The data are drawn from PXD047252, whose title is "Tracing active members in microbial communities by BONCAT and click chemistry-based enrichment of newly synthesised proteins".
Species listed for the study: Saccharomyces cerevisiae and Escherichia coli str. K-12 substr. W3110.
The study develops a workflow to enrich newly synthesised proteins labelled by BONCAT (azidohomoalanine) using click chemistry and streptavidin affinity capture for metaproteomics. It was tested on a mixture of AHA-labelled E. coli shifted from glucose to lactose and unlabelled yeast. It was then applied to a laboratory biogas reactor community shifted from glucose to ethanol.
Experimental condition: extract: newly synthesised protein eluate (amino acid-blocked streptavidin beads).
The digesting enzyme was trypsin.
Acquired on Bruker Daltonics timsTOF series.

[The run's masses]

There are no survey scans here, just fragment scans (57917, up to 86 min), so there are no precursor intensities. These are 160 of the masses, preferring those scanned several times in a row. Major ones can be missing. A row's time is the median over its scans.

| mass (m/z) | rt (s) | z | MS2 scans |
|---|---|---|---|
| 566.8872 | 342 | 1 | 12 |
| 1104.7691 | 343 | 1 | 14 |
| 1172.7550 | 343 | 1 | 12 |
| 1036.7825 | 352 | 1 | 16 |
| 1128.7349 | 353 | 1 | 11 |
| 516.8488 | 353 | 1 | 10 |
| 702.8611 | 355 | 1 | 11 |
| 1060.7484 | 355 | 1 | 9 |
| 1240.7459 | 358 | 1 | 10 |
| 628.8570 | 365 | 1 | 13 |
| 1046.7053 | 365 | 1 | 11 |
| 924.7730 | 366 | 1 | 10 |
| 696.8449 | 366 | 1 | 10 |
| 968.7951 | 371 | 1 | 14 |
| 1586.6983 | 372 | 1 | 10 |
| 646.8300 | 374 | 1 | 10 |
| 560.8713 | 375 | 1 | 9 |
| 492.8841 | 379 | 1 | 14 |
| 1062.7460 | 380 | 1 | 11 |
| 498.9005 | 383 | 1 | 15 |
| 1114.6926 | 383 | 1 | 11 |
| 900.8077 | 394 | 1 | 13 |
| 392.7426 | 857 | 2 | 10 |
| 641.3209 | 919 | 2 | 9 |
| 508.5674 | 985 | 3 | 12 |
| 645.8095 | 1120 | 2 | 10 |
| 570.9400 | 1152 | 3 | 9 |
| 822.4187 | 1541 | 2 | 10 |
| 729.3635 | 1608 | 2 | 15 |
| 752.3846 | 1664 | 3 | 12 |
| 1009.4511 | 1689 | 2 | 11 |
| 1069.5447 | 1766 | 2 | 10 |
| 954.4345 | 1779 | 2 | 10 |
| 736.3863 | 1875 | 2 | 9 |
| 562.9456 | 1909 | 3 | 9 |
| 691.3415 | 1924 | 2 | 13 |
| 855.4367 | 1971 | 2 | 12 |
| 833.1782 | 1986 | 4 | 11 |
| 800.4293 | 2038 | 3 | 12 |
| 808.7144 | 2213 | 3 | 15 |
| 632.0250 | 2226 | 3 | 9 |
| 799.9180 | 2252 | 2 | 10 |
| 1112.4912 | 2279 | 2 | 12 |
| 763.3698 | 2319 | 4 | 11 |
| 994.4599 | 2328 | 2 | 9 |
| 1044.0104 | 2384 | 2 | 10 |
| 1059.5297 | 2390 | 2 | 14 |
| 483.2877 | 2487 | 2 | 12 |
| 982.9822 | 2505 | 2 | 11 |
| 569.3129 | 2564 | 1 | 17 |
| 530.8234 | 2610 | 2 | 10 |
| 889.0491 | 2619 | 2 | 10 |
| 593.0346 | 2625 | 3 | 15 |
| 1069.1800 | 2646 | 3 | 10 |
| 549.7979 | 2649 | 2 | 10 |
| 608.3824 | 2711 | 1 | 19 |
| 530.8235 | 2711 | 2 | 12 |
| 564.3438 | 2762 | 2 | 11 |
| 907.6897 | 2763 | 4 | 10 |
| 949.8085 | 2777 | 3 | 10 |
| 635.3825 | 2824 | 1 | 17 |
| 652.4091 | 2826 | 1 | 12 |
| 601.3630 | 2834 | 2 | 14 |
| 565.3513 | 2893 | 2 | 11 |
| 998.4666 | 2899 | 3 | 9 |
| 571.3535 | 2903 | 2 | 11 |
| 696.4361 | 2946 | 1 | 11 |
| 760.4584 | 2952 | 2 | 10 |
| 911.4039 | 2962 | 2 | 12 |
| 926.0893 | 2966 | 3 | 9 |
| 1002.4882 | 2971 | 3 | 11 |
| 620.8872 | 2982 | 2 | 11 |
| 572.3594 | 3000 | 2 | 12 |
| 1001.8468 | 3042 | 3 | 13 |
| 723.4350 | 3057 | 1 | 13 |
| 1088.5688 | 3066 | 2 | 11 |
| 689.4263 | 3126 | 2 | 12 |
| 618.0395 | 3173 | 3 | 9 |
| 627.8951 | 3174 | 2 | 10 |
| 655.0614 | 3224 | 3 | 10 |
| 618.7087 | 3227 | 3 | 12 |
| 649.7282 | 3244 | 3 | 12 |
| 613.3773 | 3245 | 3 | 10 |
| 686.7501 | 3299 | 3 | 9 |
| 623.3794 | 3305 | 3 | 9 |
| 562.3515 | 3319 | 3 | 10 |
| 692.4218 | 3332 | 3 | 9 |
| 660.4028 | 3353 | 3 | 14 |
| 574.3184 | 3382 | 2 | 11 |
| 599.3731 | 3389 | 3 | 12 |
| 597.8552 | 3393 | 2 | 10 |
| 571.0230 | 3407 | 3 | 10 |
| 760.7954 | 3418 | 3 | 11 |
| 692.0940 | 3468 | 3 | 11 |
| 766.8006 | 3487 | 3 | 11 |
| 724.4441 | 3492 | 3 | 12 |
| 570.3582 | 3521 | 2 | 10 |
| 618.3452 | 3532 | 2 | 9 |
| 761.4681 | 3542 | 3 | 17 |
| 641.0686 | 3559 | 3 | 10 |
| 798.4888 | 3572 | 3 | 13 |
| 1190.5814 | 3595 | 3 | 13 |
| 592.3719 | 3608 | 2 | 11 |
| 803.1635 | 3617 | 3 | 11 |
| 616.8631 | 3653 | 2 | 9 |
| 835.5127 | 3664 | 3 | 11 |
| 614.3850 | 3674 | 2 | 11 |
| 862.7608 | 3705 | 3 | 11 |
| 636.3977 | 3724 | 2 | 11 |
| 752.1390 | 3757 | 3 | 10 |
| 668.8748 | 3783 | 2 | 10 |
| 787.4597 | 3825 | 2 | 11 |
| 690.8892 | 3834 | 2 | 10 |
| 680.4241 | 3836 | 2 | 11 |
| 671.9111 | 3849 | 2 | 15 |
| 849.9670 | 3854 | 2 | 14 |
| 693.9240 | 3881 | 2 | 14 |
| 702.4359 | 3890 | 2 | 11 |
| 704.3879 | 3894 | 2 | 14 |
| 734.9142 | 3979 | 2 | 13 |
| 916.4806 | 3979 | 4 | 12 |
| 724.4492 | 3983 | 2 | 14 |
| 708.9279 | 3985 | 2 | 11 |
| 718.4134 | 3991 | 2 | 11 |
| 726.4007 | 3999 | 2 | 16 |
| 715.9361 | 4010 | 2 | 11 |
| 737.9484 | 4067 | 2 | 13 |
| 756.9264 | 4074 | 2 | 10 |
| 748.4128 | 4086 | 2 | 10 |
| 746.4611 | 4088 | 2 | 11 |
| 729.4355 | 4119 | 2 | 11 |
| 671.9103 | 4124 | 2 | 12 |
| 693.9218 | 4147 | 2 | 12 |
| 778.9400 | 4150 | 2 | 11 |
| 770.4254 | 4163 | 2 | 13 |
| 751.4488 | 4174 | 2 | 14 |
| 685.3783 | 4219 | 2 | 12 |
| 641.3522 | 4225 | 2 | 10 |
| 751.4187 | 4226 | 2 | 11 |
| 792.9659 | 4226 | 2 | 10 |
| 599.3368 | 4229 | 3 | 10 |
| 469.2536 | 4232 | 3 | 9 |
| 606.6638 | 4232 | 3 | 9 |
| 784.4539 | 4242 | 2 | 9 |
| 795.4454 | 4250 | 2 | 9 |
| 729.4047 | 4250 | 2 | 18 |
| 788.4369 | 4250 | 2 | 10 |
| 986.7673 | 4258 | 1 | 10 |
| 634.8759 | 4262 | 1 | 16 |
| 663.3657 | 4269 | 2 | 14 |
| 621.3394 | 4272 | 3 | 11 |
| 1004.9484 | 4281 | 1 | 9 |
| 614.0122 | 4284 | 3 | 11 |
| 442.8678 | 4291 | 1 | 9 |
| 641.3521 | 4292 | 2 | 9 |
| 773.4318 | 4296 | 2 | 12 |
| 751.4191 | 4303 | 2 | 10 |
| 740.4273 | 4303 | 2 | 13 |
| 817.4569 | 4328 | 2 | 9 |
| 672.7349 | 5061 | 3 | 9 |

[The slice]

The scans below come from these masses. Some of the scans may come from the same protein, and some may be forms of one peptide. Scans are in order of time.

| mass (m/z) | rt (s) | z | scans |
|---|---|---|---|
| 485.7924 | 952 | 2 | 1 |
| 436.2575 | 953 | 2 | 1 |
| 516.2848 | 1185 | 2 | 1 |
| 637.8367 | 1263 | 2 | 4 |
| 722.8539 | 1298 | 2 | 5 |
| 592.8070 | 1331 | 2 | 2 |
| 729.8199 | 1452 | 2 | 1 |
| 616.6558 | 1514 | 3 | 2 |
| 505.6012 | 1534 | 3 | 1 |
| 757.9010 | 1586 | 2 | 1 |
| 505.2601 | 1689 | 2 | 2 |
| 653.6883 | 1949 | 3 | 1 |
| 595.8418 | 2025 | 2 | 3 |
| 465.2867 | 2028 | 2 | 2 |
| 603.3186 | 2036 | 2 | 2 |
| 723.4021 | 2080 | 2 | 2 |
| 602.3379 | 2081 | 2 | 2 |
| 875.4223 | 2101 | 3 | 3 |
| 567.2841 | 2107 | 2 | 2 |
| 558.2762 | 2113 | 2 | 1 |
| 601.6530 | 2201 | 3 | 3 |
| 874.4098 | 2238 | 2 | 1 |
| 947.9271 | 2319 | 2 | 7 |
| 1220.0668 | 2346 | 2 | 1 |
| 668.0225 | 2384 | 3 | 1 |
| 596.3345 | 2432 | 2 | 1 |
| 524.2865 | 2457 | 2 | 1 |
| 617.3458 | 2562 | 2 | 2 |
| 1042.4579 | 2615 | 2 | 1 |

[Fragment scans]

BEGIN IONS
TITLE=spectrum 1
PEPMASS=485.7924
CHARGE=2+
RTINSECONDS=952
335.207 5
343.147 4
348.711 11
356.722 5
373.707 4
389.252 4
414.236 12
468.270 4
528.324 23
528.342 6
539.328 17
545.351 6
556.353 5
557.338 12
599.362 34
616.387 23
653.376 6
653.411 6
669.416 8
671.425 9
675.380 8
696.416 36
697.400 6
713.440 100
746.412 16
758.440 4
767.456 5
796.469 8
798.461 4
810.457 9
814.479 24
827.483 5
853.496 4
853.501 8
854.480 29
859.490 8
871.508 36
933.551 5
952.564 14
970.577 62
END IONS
Identified fragments: nothing assigned
Candidates: unidentified

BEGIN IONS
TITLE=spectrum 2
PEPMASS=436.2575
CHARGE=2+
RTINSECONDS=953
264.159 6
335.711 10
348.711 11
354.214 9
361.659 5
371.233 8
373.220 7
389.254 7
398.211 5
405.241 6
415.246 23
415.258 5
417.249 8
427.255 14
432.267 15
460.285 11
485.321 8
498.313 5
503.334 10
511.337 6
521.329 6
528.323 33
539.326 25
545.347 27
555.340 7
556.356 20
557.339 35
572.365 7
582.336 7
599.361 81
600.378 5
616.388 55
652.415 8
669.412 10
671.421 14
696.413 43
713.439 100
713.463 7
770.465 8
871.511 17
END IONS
Identified fragments:
432.267,y3
545.347,y4
616.388,y5
713.439,y6
415.246,y3-NH3
528.323,y4-NH3
599.361,y5-NH3
696.413,y6-NH3
348.711,y6-NH3++
427.255,precursor-H2O++
871.511,precursor
539.326,internal-PAITR
Candidates:
1) GTPAITRR [near certain]

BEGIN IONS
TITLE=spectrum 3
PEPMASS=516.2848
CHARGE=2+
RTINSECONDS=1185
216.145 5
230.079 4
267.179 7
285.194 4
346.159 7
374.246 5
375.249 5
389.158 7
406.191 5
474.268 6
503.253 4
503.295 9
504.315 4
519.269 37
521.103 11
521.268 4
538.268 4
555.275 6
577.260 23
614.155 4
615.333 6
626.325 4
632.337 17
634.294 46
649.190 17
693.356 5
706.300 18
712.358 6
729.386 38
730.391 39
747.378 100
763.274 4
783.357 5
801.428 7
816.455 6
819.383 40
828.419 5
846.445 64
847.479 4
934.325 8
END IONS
Identified fragments:
519.269,y4
634.294,y5
747.378,y6
846.445,y7
285.194,b3
389.158,y3-NH3
267.179,b3-H2O
Candidates:
1) GKVLDIC[Carbamidomethyl]AR [near certain]

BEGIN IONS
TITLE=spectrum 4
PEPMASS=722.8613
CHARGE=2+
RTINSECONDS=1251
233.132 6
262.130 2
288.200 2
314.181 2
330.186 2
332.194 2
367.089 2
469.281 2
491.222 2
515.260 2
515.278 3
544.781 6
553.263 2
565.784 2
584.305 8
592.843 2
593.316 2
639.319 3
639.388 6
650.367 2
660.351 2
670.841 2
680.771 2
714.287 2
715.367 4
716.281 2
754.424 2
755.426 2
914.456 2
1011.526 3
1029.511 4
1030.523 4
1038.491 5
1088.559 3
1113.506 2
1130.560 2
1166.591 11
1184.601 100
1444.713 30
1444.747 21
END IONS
Identified fragments:
469.281,y4
639.388,y6
754.424,y7
1030.523,y9
1184.601,y11
1166.591,y11-H2O
584.305,y11-NH3++
233.132,a2
330.186,a3
1444.713,precursor
Candidates:
1) M[Oxidation]IPGFEDGIKGHK [very likely]

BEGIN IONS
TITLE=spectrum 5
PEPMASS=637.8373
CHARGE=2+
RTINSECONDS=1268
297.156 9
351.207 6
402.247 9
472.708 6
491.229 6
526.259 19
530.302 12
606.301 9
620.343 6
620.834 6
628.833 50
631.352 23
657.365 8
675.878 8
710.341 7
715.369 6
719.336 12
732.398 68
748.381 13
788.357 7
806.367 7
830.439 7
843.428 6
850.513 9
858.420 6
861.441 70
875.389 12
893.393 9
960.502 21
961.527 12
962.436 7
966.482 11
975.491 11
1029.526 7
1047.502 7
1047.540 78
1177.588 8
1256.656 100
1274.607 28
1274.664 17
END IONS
Identified fragments:
402.247,y4
530.302,y5
631.352,y6
732.398,y7
861.441,y8
960.502,y9
1047.540,y10
715.369,y7-NH3
843.428,y8-H2O
1029.526,y10-H2O
297.156,b3-H2O
628.833,precursor-H2O++
1274.664,precursor
Candidates:
1) QVSVETTQGLGR [near certain]

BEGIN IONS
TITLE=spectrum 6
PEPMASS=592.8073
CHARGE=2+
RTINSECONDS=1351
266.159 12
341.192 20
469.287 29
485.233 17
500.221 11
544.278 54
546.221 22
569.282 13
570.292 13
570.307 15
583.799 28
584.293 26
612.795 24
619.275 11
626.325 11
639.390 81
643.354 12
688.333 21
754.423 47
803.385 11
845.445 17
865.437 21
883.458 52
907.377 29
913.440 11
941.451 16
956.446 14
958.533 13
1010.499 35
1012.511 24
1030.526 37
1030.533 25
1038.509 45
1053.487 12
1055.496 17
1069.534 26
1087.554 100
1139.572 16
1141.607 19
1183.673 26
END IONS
Relative to scan 4, the neutral mass is about 260.11 Da lighter. Recurring here: scan 4's y4, y6, y7 and y9.
Identified fragments:
341.192,y3
469.287,y4
639.390,y6
754.423,y7
883.458,y8
1030.533,y9
1087.554,y10
544.278,y10++
546.221,b5
1038.509,b10
266.159,y2-H2O
865.437,y8-H2O
1012.511,y9-H2O
1069.534,y10-H2O
1010.499,a10
583.799,precursor-H2O++
584.293,precursor-NH3++
Candidates:
1) PGFEDGIKGHK [near certain]

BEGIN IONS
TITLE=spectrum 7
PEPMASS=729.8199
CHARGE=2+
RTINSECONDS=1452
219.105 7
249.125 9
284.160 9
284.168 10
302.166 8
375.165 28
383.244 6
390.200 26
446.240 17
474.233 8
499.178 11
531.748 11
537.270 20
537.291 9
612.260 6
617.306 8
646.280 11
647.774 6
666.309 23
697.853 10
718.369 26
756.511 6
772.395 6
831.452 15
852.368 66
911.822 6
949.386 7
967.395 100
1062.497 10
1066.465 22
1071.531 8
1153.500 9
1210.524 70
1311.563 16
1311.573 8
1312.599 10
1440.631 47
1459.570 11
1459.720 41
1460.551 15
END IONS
Identified fragments:
390.200,y4
537.270,y5
666.309,y6
852.368,y8
967.395,y9
1066.465,y10
1153.500,y11
1210.524,y12
1311.573,y13
249.125,b2
949.386,y9-H2O
647.774,y13-NH3++
375.165,b4-H2O
474.233,b5-H2O
646.280,b7-H2O
Candidates:
1) FTGSVDGEEFEGGK [near certain]

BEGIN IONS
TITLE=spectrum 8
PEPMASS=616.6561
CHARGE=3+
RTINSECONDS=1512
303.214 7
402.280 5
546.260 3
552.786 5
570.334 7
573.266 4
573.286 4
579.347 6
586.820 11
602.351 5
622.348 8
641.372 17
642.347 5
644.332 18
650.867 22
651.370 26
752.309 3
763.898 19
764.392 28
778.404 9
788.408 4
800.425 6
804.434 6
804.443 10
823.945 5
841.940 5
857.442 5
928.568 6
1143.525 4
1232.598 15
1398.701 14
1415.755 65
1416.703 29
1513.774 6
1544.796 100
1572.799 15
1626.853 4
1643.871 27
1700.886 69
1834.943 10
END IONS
Identified fragments:
303.214,y2
402.280,y3
602.351,y5
928.568,y8
622.348,y11++
650.867,y12++
1415.755,y13
1544.796,y14
1643.871,y15
1700.886,y16
570.334,y10-NH3++
642.347,y12-NH3++
763.898,y14-H2O++
764.392,y14-NH3++
1626.853,y15-NH3
841.940,y16-H2O++
651.370,y12++ isotope
Candidates:
1) FGVEDGSVEGLRAEVRK [near certain]

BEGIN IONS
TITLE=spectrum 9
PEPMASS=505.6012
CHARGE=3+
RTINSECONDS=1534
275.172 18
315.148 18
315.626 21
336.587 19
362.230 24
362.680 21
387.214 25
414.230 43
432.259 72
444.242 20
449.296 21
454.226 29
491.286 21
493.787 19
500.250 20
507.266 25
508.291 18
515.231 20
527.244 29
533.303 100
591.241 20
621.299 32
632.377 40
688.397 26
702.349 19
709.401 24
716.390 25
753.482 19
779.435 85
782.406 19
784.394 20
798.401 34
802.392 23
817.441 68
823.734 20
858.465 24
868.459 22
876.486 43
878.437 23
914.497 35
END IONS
Identified fragments:
432.259,y4
533.303,y5
632.377,y6
779.435,y7
876.486,y8
621.299,b6-H2O
Candidates:
1) PNDPKSPFVTSGIR [very likely]

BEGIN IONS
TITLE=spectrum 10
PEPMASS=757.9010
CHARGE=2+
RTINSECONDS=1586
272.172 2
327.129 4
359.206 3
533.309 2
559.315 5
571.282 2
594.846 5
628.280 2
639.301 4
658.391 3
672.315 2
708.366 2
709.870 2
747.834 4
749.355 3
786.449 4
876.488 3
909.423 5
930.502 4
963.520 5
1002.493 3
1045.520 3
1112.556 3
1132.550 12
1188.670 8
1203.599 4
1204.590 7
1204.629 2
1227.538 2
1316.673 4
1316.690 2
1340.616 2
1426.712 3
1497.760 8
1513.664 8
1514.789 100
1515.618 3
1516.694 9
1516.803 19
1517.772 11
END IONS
Identified fragments:
533.309,y5
876.488,y8
963.520,y9
1188.670,y11
594.846,y11++
327.129,b3
639.301,b6
1514.789,precursor
Candidates:
1) PNDPKSPFVTSGIR [likely]

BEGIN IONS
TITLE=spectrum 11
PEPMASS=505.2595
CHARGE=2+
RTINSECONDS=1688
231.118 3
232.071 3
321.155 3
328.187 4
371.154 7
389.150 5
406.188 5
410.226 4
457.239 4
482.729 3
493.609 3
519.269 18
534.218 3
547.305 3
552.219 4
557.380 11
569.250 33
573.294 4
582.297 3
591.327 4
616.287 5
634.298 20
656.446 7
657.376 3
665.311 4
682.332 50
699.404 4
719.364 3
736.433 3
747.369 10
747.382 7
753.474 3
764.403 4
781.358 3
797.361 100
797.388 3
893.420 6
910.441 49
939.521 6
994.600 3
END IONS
Identified fragments:
569.250,y4
682.332,y5
797.361,y6
910.441,y7
328.187,b3
321.155,y2-NH3
552.219,y4-NH3
665.311,y5-NH3
893.420,y7-NH3
389.150,internal-DIC[Carbamidomethyl]
Candidates:
1) VLDIC[Carbamidomethyl]ARY [near certain]

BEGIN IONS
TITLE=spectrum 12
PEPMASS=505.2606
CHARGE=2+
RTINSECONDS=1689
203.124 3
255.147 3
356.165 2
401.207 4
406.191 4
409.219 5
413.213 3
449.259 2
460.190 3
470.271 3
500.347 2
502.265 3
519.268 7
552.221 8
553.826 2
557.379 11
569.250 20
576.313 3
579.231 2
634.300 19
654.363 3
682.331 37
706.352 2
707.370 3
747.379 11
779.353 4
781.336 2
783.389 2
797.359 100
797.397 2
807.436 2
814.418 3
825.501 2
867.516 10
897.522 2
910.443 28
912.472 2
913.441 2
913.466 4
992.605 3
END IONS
Same precursor as scan 11 and at about the same time. Shared peaks include scan 11's y4, y5, y6 and y7.
Identified fragments:
409.219,y3
569.250,y4
682.331,y5
797.359,y6
910.443,y7
552.221,y4-NH3
779.353,y6-H2O
Candidates:
1) VLDIC[Carbamidomethyl]ARY [near certain]

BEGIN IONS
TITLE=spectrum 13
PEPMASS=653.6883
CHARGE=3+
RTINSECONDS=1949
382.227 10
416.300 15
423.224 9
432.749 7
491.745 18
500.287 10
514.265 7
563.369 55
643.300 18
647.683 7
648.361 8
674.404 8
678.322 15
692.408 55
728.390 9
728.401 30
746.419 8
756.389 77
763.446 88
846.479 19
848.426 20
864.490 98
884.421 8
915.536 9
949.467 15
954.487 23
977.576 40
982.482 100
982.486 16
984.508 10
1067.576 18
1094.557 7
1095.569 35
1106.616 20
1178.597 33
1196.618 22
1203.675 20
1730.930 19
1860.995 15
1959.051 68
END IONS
Identified fragments:
416.300,y3
563.369,y4
692.408,y5
763.446,y6
382.227,y6++
864.490,y7
432.749,y7++
977.576,y8
1106.616,y9
1203.675,y10
1730.930,y14
514.265,b4
643.300,b5
756.389,b6
982.486,b8
491.745,b8++
1095.569,b9
1196.618,b10
674.404,y5-H2O
746.419,y6-NH3
846.479,y7-H2O
1178.597,b10-H2O
728.390,a6
954.487,a8
1067.576,a9
647.683,precursor-H2O+++
1959.051,precursor
Candidates:
1) VEERELPELTAEFIKR [near certain]

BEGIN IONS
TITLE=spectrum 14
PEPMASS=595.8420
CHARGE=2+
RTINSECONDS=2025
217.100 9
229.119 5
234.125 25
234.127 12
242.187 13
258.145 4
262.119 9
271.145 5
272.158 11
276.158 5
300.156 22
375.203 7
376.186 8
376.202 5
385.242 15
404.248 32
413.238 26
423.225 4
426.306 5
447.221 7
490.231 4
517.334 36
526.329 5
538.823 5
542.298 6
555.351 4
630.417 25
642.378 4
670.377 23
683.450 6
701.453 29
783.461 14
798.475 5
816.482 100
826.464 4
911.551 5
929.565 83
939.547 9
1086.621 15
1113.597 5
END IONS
Identified fragments:
276.158,y2
404.248,y3
517.334,y4
630.417,y5
701.453,y6
816.482,y7
929.565,y8
538.823,y9++
262.119,b2
375.203,b3
490.231,b4
258.145,y2-H2O
683.450,y6-H2O
798.475,y7-H2O
911.551,y8-H2O
234.125,a2
229.119,internal-ID
242.187,internal-IK
300.156,internal-IDA
376.186,internal-FID
413.238,internal-IDAI
426.306,internal-AIIK
447.221,internal-FIDA
Candidates:
1) NFIDAIIKEK [near certain]

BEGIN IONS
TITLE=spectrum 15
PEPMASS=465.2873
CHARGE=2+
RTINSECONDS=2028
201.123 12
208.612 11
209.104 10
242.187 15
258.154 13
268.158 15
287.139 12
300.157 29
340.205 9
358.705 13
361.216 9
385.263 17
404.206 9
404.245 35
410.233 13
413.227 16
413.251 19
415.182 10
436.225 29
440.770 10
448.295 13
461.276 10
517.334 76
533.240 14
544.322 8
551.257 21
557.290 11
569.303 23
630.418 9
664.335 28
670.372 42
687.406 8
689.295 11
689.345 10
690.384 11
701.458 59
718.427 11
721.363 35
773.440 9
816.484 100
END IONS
Relative to scan 14, the neutral mass is about 261.11 Da lighter. Recurring here: that scan's y3, y4, y5, y6 and y7.
Identified fragments:
404.245,y3
517.334,y4
630.418,y5
701.458,y6
816.484,y7
300.157,b3
201.123,a2
Candidates:
1) IDAIIKEK [near certain]

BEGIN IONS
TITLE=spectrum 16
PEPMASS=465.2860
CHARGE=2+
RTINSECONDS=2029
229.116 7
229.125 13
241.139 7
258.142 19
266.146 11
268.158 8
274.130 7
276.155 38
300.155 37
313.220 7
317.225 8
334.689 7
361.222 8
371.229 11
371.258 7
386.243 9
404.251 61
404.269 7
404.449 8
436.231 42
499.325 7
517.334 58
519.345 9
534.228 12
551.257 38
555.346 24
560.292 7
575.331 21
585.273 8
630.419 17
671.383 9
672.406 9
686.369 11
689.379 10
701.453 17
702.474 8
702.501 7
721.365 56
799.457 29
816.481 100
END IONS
The same precursor as scan 15 and at about the same time. The peaks in common include that scan's b3, y3, y4, y5, y6 and y7.
Identified fragments:
276.155,y2
404.251,y3
517.334,y4
630.419,y5
701.453,y6
816.481,y7
229.116,b2
300.155,b3
258.142,y2-H2O
386.243,y3-H2O
499.325,y4-H2O
799.457,y7-NH3
371.229,internal-IKE
Candidates:
1) IDAIIKEK [near certain]

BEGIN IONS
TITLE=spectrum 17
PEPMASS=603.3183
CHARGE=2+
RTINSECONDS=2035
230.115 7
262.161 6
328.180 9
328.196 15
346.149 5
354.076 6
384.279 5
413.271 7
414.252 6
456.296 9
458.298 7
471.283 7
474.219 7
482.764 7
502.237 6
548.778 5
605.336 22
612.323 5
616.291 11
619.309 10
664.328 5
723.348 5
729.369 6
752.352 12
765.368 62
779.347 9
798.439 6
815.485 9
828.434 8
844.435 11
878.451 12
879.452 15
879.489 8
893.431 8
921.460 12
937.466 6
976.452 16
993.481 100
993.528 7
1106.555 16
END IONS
Against scan 12, this peptide measures about 196.12 Da heavier. Moved by the same mass: that scan's y3 to 605.336 (y5 here), y4 to 765.368 (y6 here), y5 to 878.451 (y7 here), y6 to 993.481 (y8 here), y7 to 1106.555 (y9 here).
Identified fragments:
605.336,y5
765.368,y6
878.451,y7
993.481,y8
1106.555,y9
328.180,b3
828.434,b7
976.452,y8-NH3
Candidates:
1) VLDIC[Carbamidomethyl]ARYPV [near certain]

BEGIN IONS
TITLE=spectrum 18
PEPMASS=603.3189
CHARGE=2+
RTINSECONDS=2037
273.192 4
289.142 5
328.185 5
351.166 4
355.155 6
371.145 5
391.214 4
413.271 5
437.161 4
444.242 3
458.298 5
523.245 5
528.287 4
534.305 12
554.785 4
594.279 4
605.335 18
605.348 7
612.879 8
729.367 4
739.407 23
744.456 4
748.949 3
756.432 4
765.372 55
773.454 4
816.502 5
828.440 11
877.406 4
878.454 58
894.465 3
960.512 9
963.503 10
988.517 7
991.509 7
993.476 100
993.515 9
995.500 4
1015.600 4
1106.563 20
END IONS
The same precursor as scan 17 and at about the same time. The peaks in common include scan 17's b3, b7, y5, y6, y7, y8 and y9.
Identified fragments:
534.305,y4
605.335,y5
765.372,y6
878.454,y7
993.476,y8
1106.563,y9
328.185,b3
828.440,b7
991.509,b8
963.503,a8
Candidates:
1) VLDIC[Carbamidomethyl]ARYPV [near certain]

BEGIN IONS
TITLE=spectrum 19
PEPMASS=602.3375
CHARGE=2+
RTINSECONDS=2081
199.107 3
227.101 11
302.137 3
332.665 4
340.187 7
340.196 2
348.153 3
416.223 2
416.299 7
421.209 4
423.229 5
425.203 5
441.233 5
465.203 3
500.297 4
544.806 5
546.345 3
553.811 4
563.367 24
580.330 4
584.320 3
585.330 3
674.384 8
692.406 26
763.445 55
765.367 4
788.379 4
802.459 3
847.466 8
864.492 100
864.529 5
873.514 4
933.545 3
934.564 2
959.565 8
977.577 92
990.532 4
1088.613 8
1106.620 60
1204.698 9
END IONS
Relative to scan 13, this peptide measures about 755.38 Da lighter. Recurring here: scan 13's y3, y4, y5, y6, y7, y8 and y9. Shifted by that mass: that scan's b8 to 227.101 (b2 here), b9 to 340.187 (b3 here), b10 to 441.233 (b4 here).
Identified fragments:
416.299,y3
563.367,y4
692.406,y5
763.445,y6
864.492,y7
977.577,y8
1106.620,y9
553.811,y9++
227.101,b2
340.187,b3
441.233,b4
788.379,b7
546.345,y4-NH3
847.466,y7-NH3
959.565,y8-H2O
1088.613,y9-H2O
544.806,y9-H2O++
423.229,b4-H2O
199.107,a2
302.137,internal-TAE
348.153,internal-AEF
Candidates:
1) PELTAEFIKR [near certain]

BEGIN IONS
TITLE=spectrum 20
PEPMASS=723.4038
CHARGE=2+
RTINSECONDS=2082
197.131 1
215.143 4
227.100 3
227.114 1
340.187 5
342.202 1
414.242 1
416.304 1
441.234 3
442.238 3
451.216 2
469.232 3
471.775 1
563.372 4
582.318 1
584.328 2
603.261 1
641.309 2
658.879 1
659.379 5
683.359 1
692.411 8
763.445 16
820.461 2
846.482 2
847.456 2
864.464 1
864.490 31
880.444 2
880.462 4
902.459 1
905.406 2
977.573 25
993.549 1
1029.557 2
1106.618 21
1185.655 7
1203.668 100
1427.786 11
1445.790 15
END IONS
Against scan 19, this peptide measures about 242.13 Da heavier. Recurring here: scan 19's y3, y4, y5, y6, y7, y8 and y9. Moved by the same mass: that scan's b2 to 469.232 (b4 here), b3 to 582.318 (b5 here), b4 to 683.359 (b6 here).
Identified fragments:
416.304,y3
563.372,y4
692.411,y5
763.445,y6
864.490,y7
977.573,y8
1106.618,y9
1203.668,y10
658.879,y11++
340.187,b3
469.232,b4
582.318,b5
683.359,b6
846.482,y7-H2O
847.456,y7-NH3
1185.655,y10-H2O
451.216,b4-H2O
215.143,a2
441.234,a4
1445.790,precursor
227.100,internal-PE
641.309,internal-PELTAE
Candidates:
1) ELPELTAEFIKR [near certain]

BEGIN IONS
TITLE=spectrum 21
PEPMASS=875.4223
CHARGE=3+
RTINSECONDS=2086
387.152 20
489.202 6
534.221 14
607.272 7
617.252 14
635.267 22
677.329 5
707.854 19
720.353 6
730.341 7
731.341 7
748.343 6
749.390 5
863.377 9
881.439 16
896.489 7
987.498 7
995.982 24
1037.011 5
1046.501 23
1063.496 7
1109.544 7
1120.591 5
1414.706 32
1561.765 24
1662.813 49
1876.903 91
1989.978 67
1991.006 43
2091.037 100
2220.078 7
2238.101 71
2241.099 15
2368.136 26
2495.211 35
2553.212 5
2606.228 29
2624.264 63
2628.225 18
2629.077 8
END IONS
Identified fragments:
896.489,y8
1414.706,y12
707.854,y12++
1561.765,y13
1662.813,y14
881.439,y15++
1876.903,y16
1989.978,y17
2091.037,y18
2238.101,y19
2553.212,y22
387.152,b4
534.221,b5
635.267,b6
748.343,b7
863.377,b8
1063.496,b10
1037.011,y18-H2O++
2220.078,y19-H2O
617.252,b6-H2O
730.341,b7-H2O
607.272,a6
720.353,a7
2624.264,precursor
Candidates:
1) AGEEFTIDVTFPEEYHAENLKGK [very likely]

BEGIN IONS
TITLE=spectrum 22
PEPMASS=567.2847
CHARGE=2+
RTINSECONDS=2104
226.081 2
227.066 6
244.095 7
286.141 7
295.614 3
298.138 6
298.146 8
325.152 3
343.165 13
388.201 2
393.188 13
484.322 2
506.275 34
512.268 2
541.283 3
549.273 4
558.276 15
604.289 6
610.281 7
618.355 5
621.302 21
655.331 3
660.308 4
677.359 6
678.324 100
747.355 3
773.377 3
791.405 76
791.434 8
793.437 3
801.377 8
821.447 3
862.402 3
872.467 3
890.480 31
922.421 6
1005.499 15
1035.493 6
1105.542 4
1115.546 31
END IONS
Identified fragments:
393.188,y3
506.275,y4
621.302,y5
678.324,y6
791.405,y7
890.480,y8
1005.499,y9
244.095,b2
343.165,b3
660.308,y6-H2O
872.467,y8-H2O
226.081,b2-H2O
227.066,b2-NH3
325.152,b3-H2O
610.281,b6-H2O
558.276,precursor-H2O++
286.141,internal-LGD
Candidates:
1) QDVLGDLMSR [near certain]

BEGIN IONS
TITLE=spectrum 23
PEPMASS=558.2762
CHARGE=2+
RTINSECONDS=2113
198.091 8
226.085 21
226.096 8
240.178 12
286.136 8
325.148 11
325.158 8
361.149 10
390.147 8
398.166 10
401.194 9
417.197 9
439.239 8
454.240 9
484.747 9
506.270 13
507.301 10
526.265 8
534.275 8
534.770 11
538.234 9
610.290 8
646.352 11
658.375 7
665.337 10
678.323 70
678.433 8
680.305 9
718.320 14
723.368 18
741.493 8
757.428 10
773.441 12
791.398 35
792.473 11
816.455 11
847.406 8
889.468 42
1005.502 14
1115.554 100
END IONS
Relative to scan 22, this peptide measures about 18.02 Da lighter. Shared peaks include that scan's y4, y6 and y7. Shifted by that mass: scan 22's b2 to 226.085, b3 to 325.148.
Identified fragments:
506.270,y4
678.323,y6
791.398,y7
226.085,b2
325.148,b3
610.290,b6
723.368,b7
1115.554,precursor
Candidates:
1) QD[Dehydrated]VLGDLMSR [toss-up]

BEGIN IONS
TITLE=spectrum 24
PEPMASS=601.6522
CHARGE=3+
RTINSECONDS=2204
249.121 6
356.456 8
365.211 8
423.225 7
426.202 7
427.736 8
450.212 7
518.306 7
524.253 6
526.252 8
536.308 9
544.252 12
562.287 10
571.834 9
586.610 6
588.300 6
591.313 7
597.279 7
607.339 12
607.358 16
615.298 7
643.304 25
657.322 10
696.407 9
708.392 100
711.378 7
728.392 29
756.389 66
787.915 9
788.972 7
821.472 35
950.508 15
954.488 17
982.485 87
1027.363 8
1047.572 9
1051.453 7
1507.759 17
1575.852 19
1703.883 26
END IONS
Against scan 13, this peptide measures about 156.11 Da lighter. Recurring here: that scan's b5, b6 and b8. Shifted by that mass: that scan's y5 to 536.308 (y4 here), y6 to 607.339 (y5 here), y7 to 708.392 (y6 here), y8 to 821.472 (y7 here), y10 to 1047.572 (y9 here).
Identified fragments:
536.308,y4
607.339,y5
708.392,y6
821.472,y7
1047.572,y9
1703.883,y14
643.304,b5
756.389,b6
982.485,b8
249.121,b4-NH3++
728.392,a6
954.488,a8
Candidates:
1) VEERELPELTAEFIK [near certain]

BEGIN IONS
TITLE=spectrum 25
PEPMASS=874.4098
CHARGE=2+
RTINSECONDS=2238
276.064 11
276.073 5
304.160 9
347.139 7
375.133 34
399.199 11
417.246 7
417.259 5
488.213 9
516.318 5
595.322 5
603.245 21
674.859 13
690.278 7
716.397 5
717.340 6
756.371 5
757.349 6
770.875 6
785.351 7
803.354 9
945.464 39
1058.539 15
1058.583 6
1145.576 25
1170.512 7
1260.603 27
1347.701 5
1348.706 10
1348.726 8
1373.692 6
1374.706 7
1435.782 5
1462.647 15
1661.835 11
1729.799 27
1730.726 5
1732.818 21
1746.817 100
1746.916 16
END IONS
Identified fragments:
304.160,y2
417.246,y3
516.318,y4
716.397,y6
945.464,y8
1058.539,y9
1145.576,y10
1260.603,y11
1373.692,y12
276.064,b2
375.133,b3
488.213,b4
603.245,b5
690.278,b6
803.354,b7
785.351,b7-H2O
347.139,a3
1374.706,y12 isotope
Candidates:
1) C[Carbamidomethyl]DVLDSINDEAVIER [near certain]

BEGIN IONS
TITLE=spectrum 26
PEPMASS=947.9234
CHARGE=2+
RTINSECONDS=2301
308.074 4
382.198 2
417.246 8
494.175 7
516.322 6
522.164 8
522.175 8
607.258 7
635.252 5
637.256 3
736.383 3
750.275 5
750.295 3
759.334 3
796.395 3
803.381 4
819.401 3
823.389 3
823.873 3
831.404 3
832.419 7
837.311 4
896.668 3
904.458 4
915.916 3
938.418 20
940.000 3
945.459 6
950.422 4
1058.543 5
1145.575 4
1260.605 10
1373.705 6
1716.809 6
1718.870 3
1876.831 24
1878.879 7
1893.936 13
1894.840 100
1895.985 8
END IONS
Against scan 25, the neutral mass is about 147.03 Da heavier. The peaks in common include scan 25's y3, y4, y8, y9, y10, y11 and y12. Moved by the same mass: scan 25's b3 to 522.164 (b4 here), b4 to 635.252 (b5 here), b5 to 750.275 (b6 here), b6 to 837.311 (b7 here).
Identified fragments:
417.246,y3
516.322,y4
831.404,y7
945.459,y8
1058.543,y9
1145.575,y10
1260.605,y11
1373.705,y12
308.074,b2
522.164,b4
635.252,b5
750.275,b6
837.311,b7
494.175,a4
607.258,a5
1894.840,precursor
Candidates:
1) M[Oxidation]C[Carbamidomethyl]DVLDSINDEAVIER [near certain]

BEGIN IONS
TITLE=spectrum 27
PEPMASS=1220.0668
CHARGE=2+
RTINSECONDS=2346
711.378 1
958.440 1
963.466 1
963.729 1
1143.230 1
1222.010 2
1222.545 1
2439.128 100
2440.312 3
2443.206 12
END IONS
Identified fragments:
711.378,y6
2439.128,precursor
Candidates:
1) AGEEFTIDVTFPEEYHAENLK [toss-up]

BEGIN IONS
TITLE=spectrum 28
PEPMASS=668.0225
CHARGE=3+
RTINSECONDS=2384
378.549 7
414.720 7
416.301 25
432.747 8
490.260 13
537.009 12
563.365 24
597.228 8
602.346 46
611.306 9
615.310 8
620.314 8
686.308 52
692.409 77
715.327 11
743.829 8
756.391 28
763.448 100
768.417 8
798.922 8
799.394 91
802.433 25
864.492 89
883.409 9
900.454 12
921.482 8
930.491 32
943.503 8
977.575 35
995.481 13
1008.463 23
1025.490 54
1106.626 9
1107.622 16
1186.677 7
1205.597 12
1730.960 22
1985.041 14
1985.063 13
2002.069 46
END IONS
Against scan 13, this peptide measures about 43.00 Da heavier. Recurring here: scan 13's y4, y5, y6, y7, y7++, y8, y9 and y14. Shifted by that mass: that scan's b5 to 686.308, b6 to 799.394, b8 to 1025.490.
Identified fragments:
416.301,y3
563.365,y4
692.409,y5
763.448,y6
864.492,y7
432.747,y7++
977.575,y8
1106.626,y9
602.346,y10++
1730.960,y14
930.491,y15++
686.308,b5
799.394,b6
1025.490,b8
620.314,b10++
921.482,y15-H2O++
1008.463,b8-NH3
611.306,b10-H2O++
2002.069,precursor
Candidates:
1) [Carbamyl]-VEERELPELTAEFIKR [very likely]

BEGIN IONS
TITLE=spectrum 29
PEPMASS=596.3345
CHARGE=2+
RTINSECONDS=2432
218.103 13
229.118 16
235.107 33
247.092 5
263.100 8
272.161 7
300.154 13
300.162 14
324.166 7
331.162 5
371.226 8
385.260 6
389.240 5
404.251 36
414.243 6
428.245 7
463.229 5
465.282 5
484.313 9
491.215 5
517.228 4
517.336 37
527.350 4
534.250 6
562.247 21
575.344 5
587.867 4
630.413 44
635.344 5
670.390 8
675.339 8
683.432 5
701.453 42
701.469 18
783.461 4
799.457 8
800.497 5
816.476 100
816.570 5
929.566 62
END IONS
Relative to scan 14, the neutral mass is about 0.99 Da heavier. Shared peaks include that scan's y3, y4, y5, y6, y7 and y8. Moved by the same mass: scan 14's b2 to 263.100, b4 to 491.215.
Identified fragments:
404.251,y3
517.336,y4
630.413,y5
701.453,y6
816.476,y7
929.566,y8
465.282,y8++
263.100,b2
491.215,b4
562.247,b5
675.339,b6
683.432,y6-H2O
799.457,y7-NH3
235.107,a2
229.118,internal-ID
300.154,internal-IDA
371.226,internal-IKE
484.313,internal-IIKE
Candidates:
1) N[Deamidated]FIDAIIKEK [very likely]

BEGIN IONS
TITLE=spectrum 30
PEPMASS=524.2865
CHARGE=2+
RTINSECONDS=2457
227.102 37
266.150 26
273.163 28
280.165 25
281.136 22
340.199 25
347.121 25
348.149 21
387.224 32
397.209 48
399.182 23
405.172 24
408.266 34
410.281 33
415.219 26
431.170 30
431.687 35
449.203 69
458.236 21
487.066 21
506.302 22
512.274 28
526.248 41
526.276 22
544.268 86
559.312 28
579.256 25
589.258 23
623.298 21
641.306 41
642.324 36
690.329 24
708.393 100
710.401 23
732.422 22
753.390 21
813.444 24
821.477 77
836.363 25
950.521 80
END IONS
Against scan 19, this peptide measures about 156.10 Da lighter. The peaks in common include that scan's b2. Moved by the same mass: that scan's y7 to 708.393 (y6 here), y8 to 821.477 (y7 here), y9 to 950.521 (y8 here).
Identified fragments:
708.393,y6
821.477,y7
950.521,y8
227.102,b2
512.274,b5
623.298,b6-H2O
415.219,internal-ELTA
449.203,internal-TAEF
Candidates:
1) PELTAEFIK [near certain]

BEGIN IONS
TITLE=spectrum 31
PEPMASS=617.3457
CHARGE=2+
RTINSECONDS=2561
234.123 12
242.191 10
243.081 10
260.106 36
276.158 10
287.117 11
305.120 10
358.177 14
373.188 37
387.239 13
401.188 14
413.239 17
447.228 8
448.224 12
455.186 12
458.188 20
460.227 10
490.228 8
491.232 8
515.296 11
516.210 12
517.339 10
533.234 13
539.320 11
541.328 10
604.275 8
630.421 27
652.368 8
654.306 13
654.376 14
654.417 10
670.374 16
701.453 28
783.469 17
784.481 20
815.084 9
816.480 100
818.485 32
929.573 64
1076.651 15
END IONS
Relative to scan 14, this peptide measures about 43.01 Da heavier. The peaks in common include scan 14's y2, y4, y5, y6, y7 and y8. Shifted by that mass: that scan's b2 to 305.120, b4 to 533.234.
Identified fragments:
276.158,y2
517.339,y4
630.421,y5
701.453,y6
816.480,y7
929.573,y8
1076.651,y9
305.120,b2
533.234,b4
604.275,b5
287.117,b2-H2O
401.188,b3-NH3
516.210,b4-NH3
413.239,internal-IDAI
447.228,internal-FIDA
Candidates:
1) [Carbamyl]-NFIDAIIKEK [likely]

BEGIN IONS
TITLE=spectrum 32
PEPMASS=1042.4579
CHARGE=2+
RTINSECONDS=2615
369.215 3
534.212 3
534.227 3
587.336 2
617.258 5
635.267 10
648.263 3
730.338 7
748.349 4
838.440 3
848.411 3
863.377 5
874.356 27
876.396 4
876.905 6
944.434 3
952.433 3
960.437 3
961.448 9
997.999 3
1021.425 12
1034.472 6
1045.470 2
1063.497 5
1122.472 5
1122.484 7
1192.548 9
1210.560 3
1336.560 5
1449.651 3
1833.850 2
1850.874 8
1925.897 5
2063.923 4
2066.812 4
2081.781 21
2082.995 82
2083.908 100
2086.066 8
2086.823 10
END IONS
Compared with scan 21, this peptide measures about 540.34 Da lighter. The peaks in common include that scan's b6, b7, b8 and b10. Shifted by that mass: scan 21's y12 to 874.356 (y7 here), y13 to 1021.425 (y8 here), y14 to 1122.472 (y9 here), y16 to 1336.560 (y11 here), y17 to 1449.651 (y12 here).
Identified fragments:
648.263,y5
874.356,y7
1021.425,y8
1122.472,y9
1336.560,y11
1449.651,y12
635.267,b6
748.349,b7
863.377,b8
1063.497,b10
1210.560,b11
617.258,b6-H2O
730.338,b7-H2O
944.434,b9-H2O
1192.548,b11-H2O
2083.908,precursor
Candidates:
1) AGEEFTIDVTFPEEYHAE [very likely]

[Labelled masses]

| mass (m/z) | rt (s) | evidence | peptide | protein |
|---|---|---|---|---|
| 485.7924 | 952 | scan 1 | unknown | - |
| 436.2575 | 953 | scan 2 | GTPAITRR | glyA |
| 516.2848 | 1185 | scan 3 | GKVLDIC[Carbamidomethyl]AR | glyA |
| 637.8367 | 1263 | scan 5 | QVSVETTQGLGR | tig |
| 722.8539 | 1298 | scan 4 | M[Oxidation]IPGFEDGIKGHK | tig |
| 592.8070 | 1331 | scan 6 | PGFEDGIKGHK | tig |
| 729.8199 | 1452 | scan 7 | FTGSVDGEEFEGGK | tig |
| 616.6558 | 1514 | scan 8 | FGVEDGSVEGLRAEVRK | tig |
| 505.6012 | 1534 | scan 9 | PNDPKSPFVTSGIR | glyA |
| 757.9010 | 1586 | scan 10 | PNDPKSPFVTSGIR (uncertain) | glyA, if the peptide is right |
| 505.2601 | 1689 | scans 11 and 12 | VLDIC[Carbamidomethyl]ARY | glyA |
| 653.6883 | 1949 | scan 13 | VEERELPELTAEFIKR | tig |
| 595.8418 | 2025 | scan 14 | NFIDAIIKEK | tig |
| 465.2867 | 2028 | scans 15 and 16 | IDAIIKEK | tig |
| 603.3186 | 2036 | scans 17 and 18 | VLDIC[Carbamidomethyl]ARYPV | glyA |
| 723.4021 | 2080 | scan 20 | ELPELTAEFIKR | tig |
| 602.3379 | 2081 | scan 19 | PELTAEFIKR | tig |
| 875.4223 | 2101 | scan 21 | AGEEFTIDVTFPEEYHAENLKGK | tig |
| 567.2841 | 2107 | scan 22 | QDVLGDLMSR | tig |
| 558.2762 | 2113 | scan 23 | QD[Dehydrated]VLGDLMSR (uncertain) | tig, if the peptide is right |
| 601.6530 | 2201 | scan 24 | VEERELPELTAEFIK | tig |
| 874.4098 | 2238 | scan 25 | C[Carbamidomethyl]DVLDSINDEAVIER | glyA |
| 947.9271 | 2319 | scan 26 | M[Oxidation]C[Carbamidomethyl]DVLDSINDEAVIER | glyA |
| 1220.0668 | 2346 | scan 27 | AGEEFTIDVTFPEEYHAENLK (uncertain) | tig, if the peptide is right |
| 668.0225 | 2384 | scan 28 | [Carbamyl]-VEERELPELTAEFIKR | tig |
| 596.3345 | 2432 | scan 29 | N[Deamidated]FIDAIIKEK | tig |
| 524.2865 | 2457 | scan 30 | PELTAEFIK | tig |
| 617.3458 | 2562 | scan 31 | [Carbamyl]-NFIDAIIKEK (uncertain) | tig, if the peptide is right |
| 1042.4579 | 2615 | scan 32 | AGEEFTIDVTFPEEYHAE | tig |

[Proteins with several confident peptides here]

- Scans 2, 3, 9, 11, 12, 17, 18, 25 and 26: 7 peptides of Serine hydroxymethyltransferase (glyA, Q8XA55). These scans cover residues 350-363, 365-372, 386-401 and 404-415 of its 417 residues. Scan 10 may belong here too.
- Scans 4, 5, 6, 7, 8, 13, 14, 15, 16, 19, 20, 21, 22, 24, 28, 29, 30 and 32: 15 peptides of Trigger factor (tig, P0A851). These scans cover residues 2-13, 64-83, 168-181, 194-229 and 240-272 of its 432 residues. Scans 23, 27 and 31 may belong here too.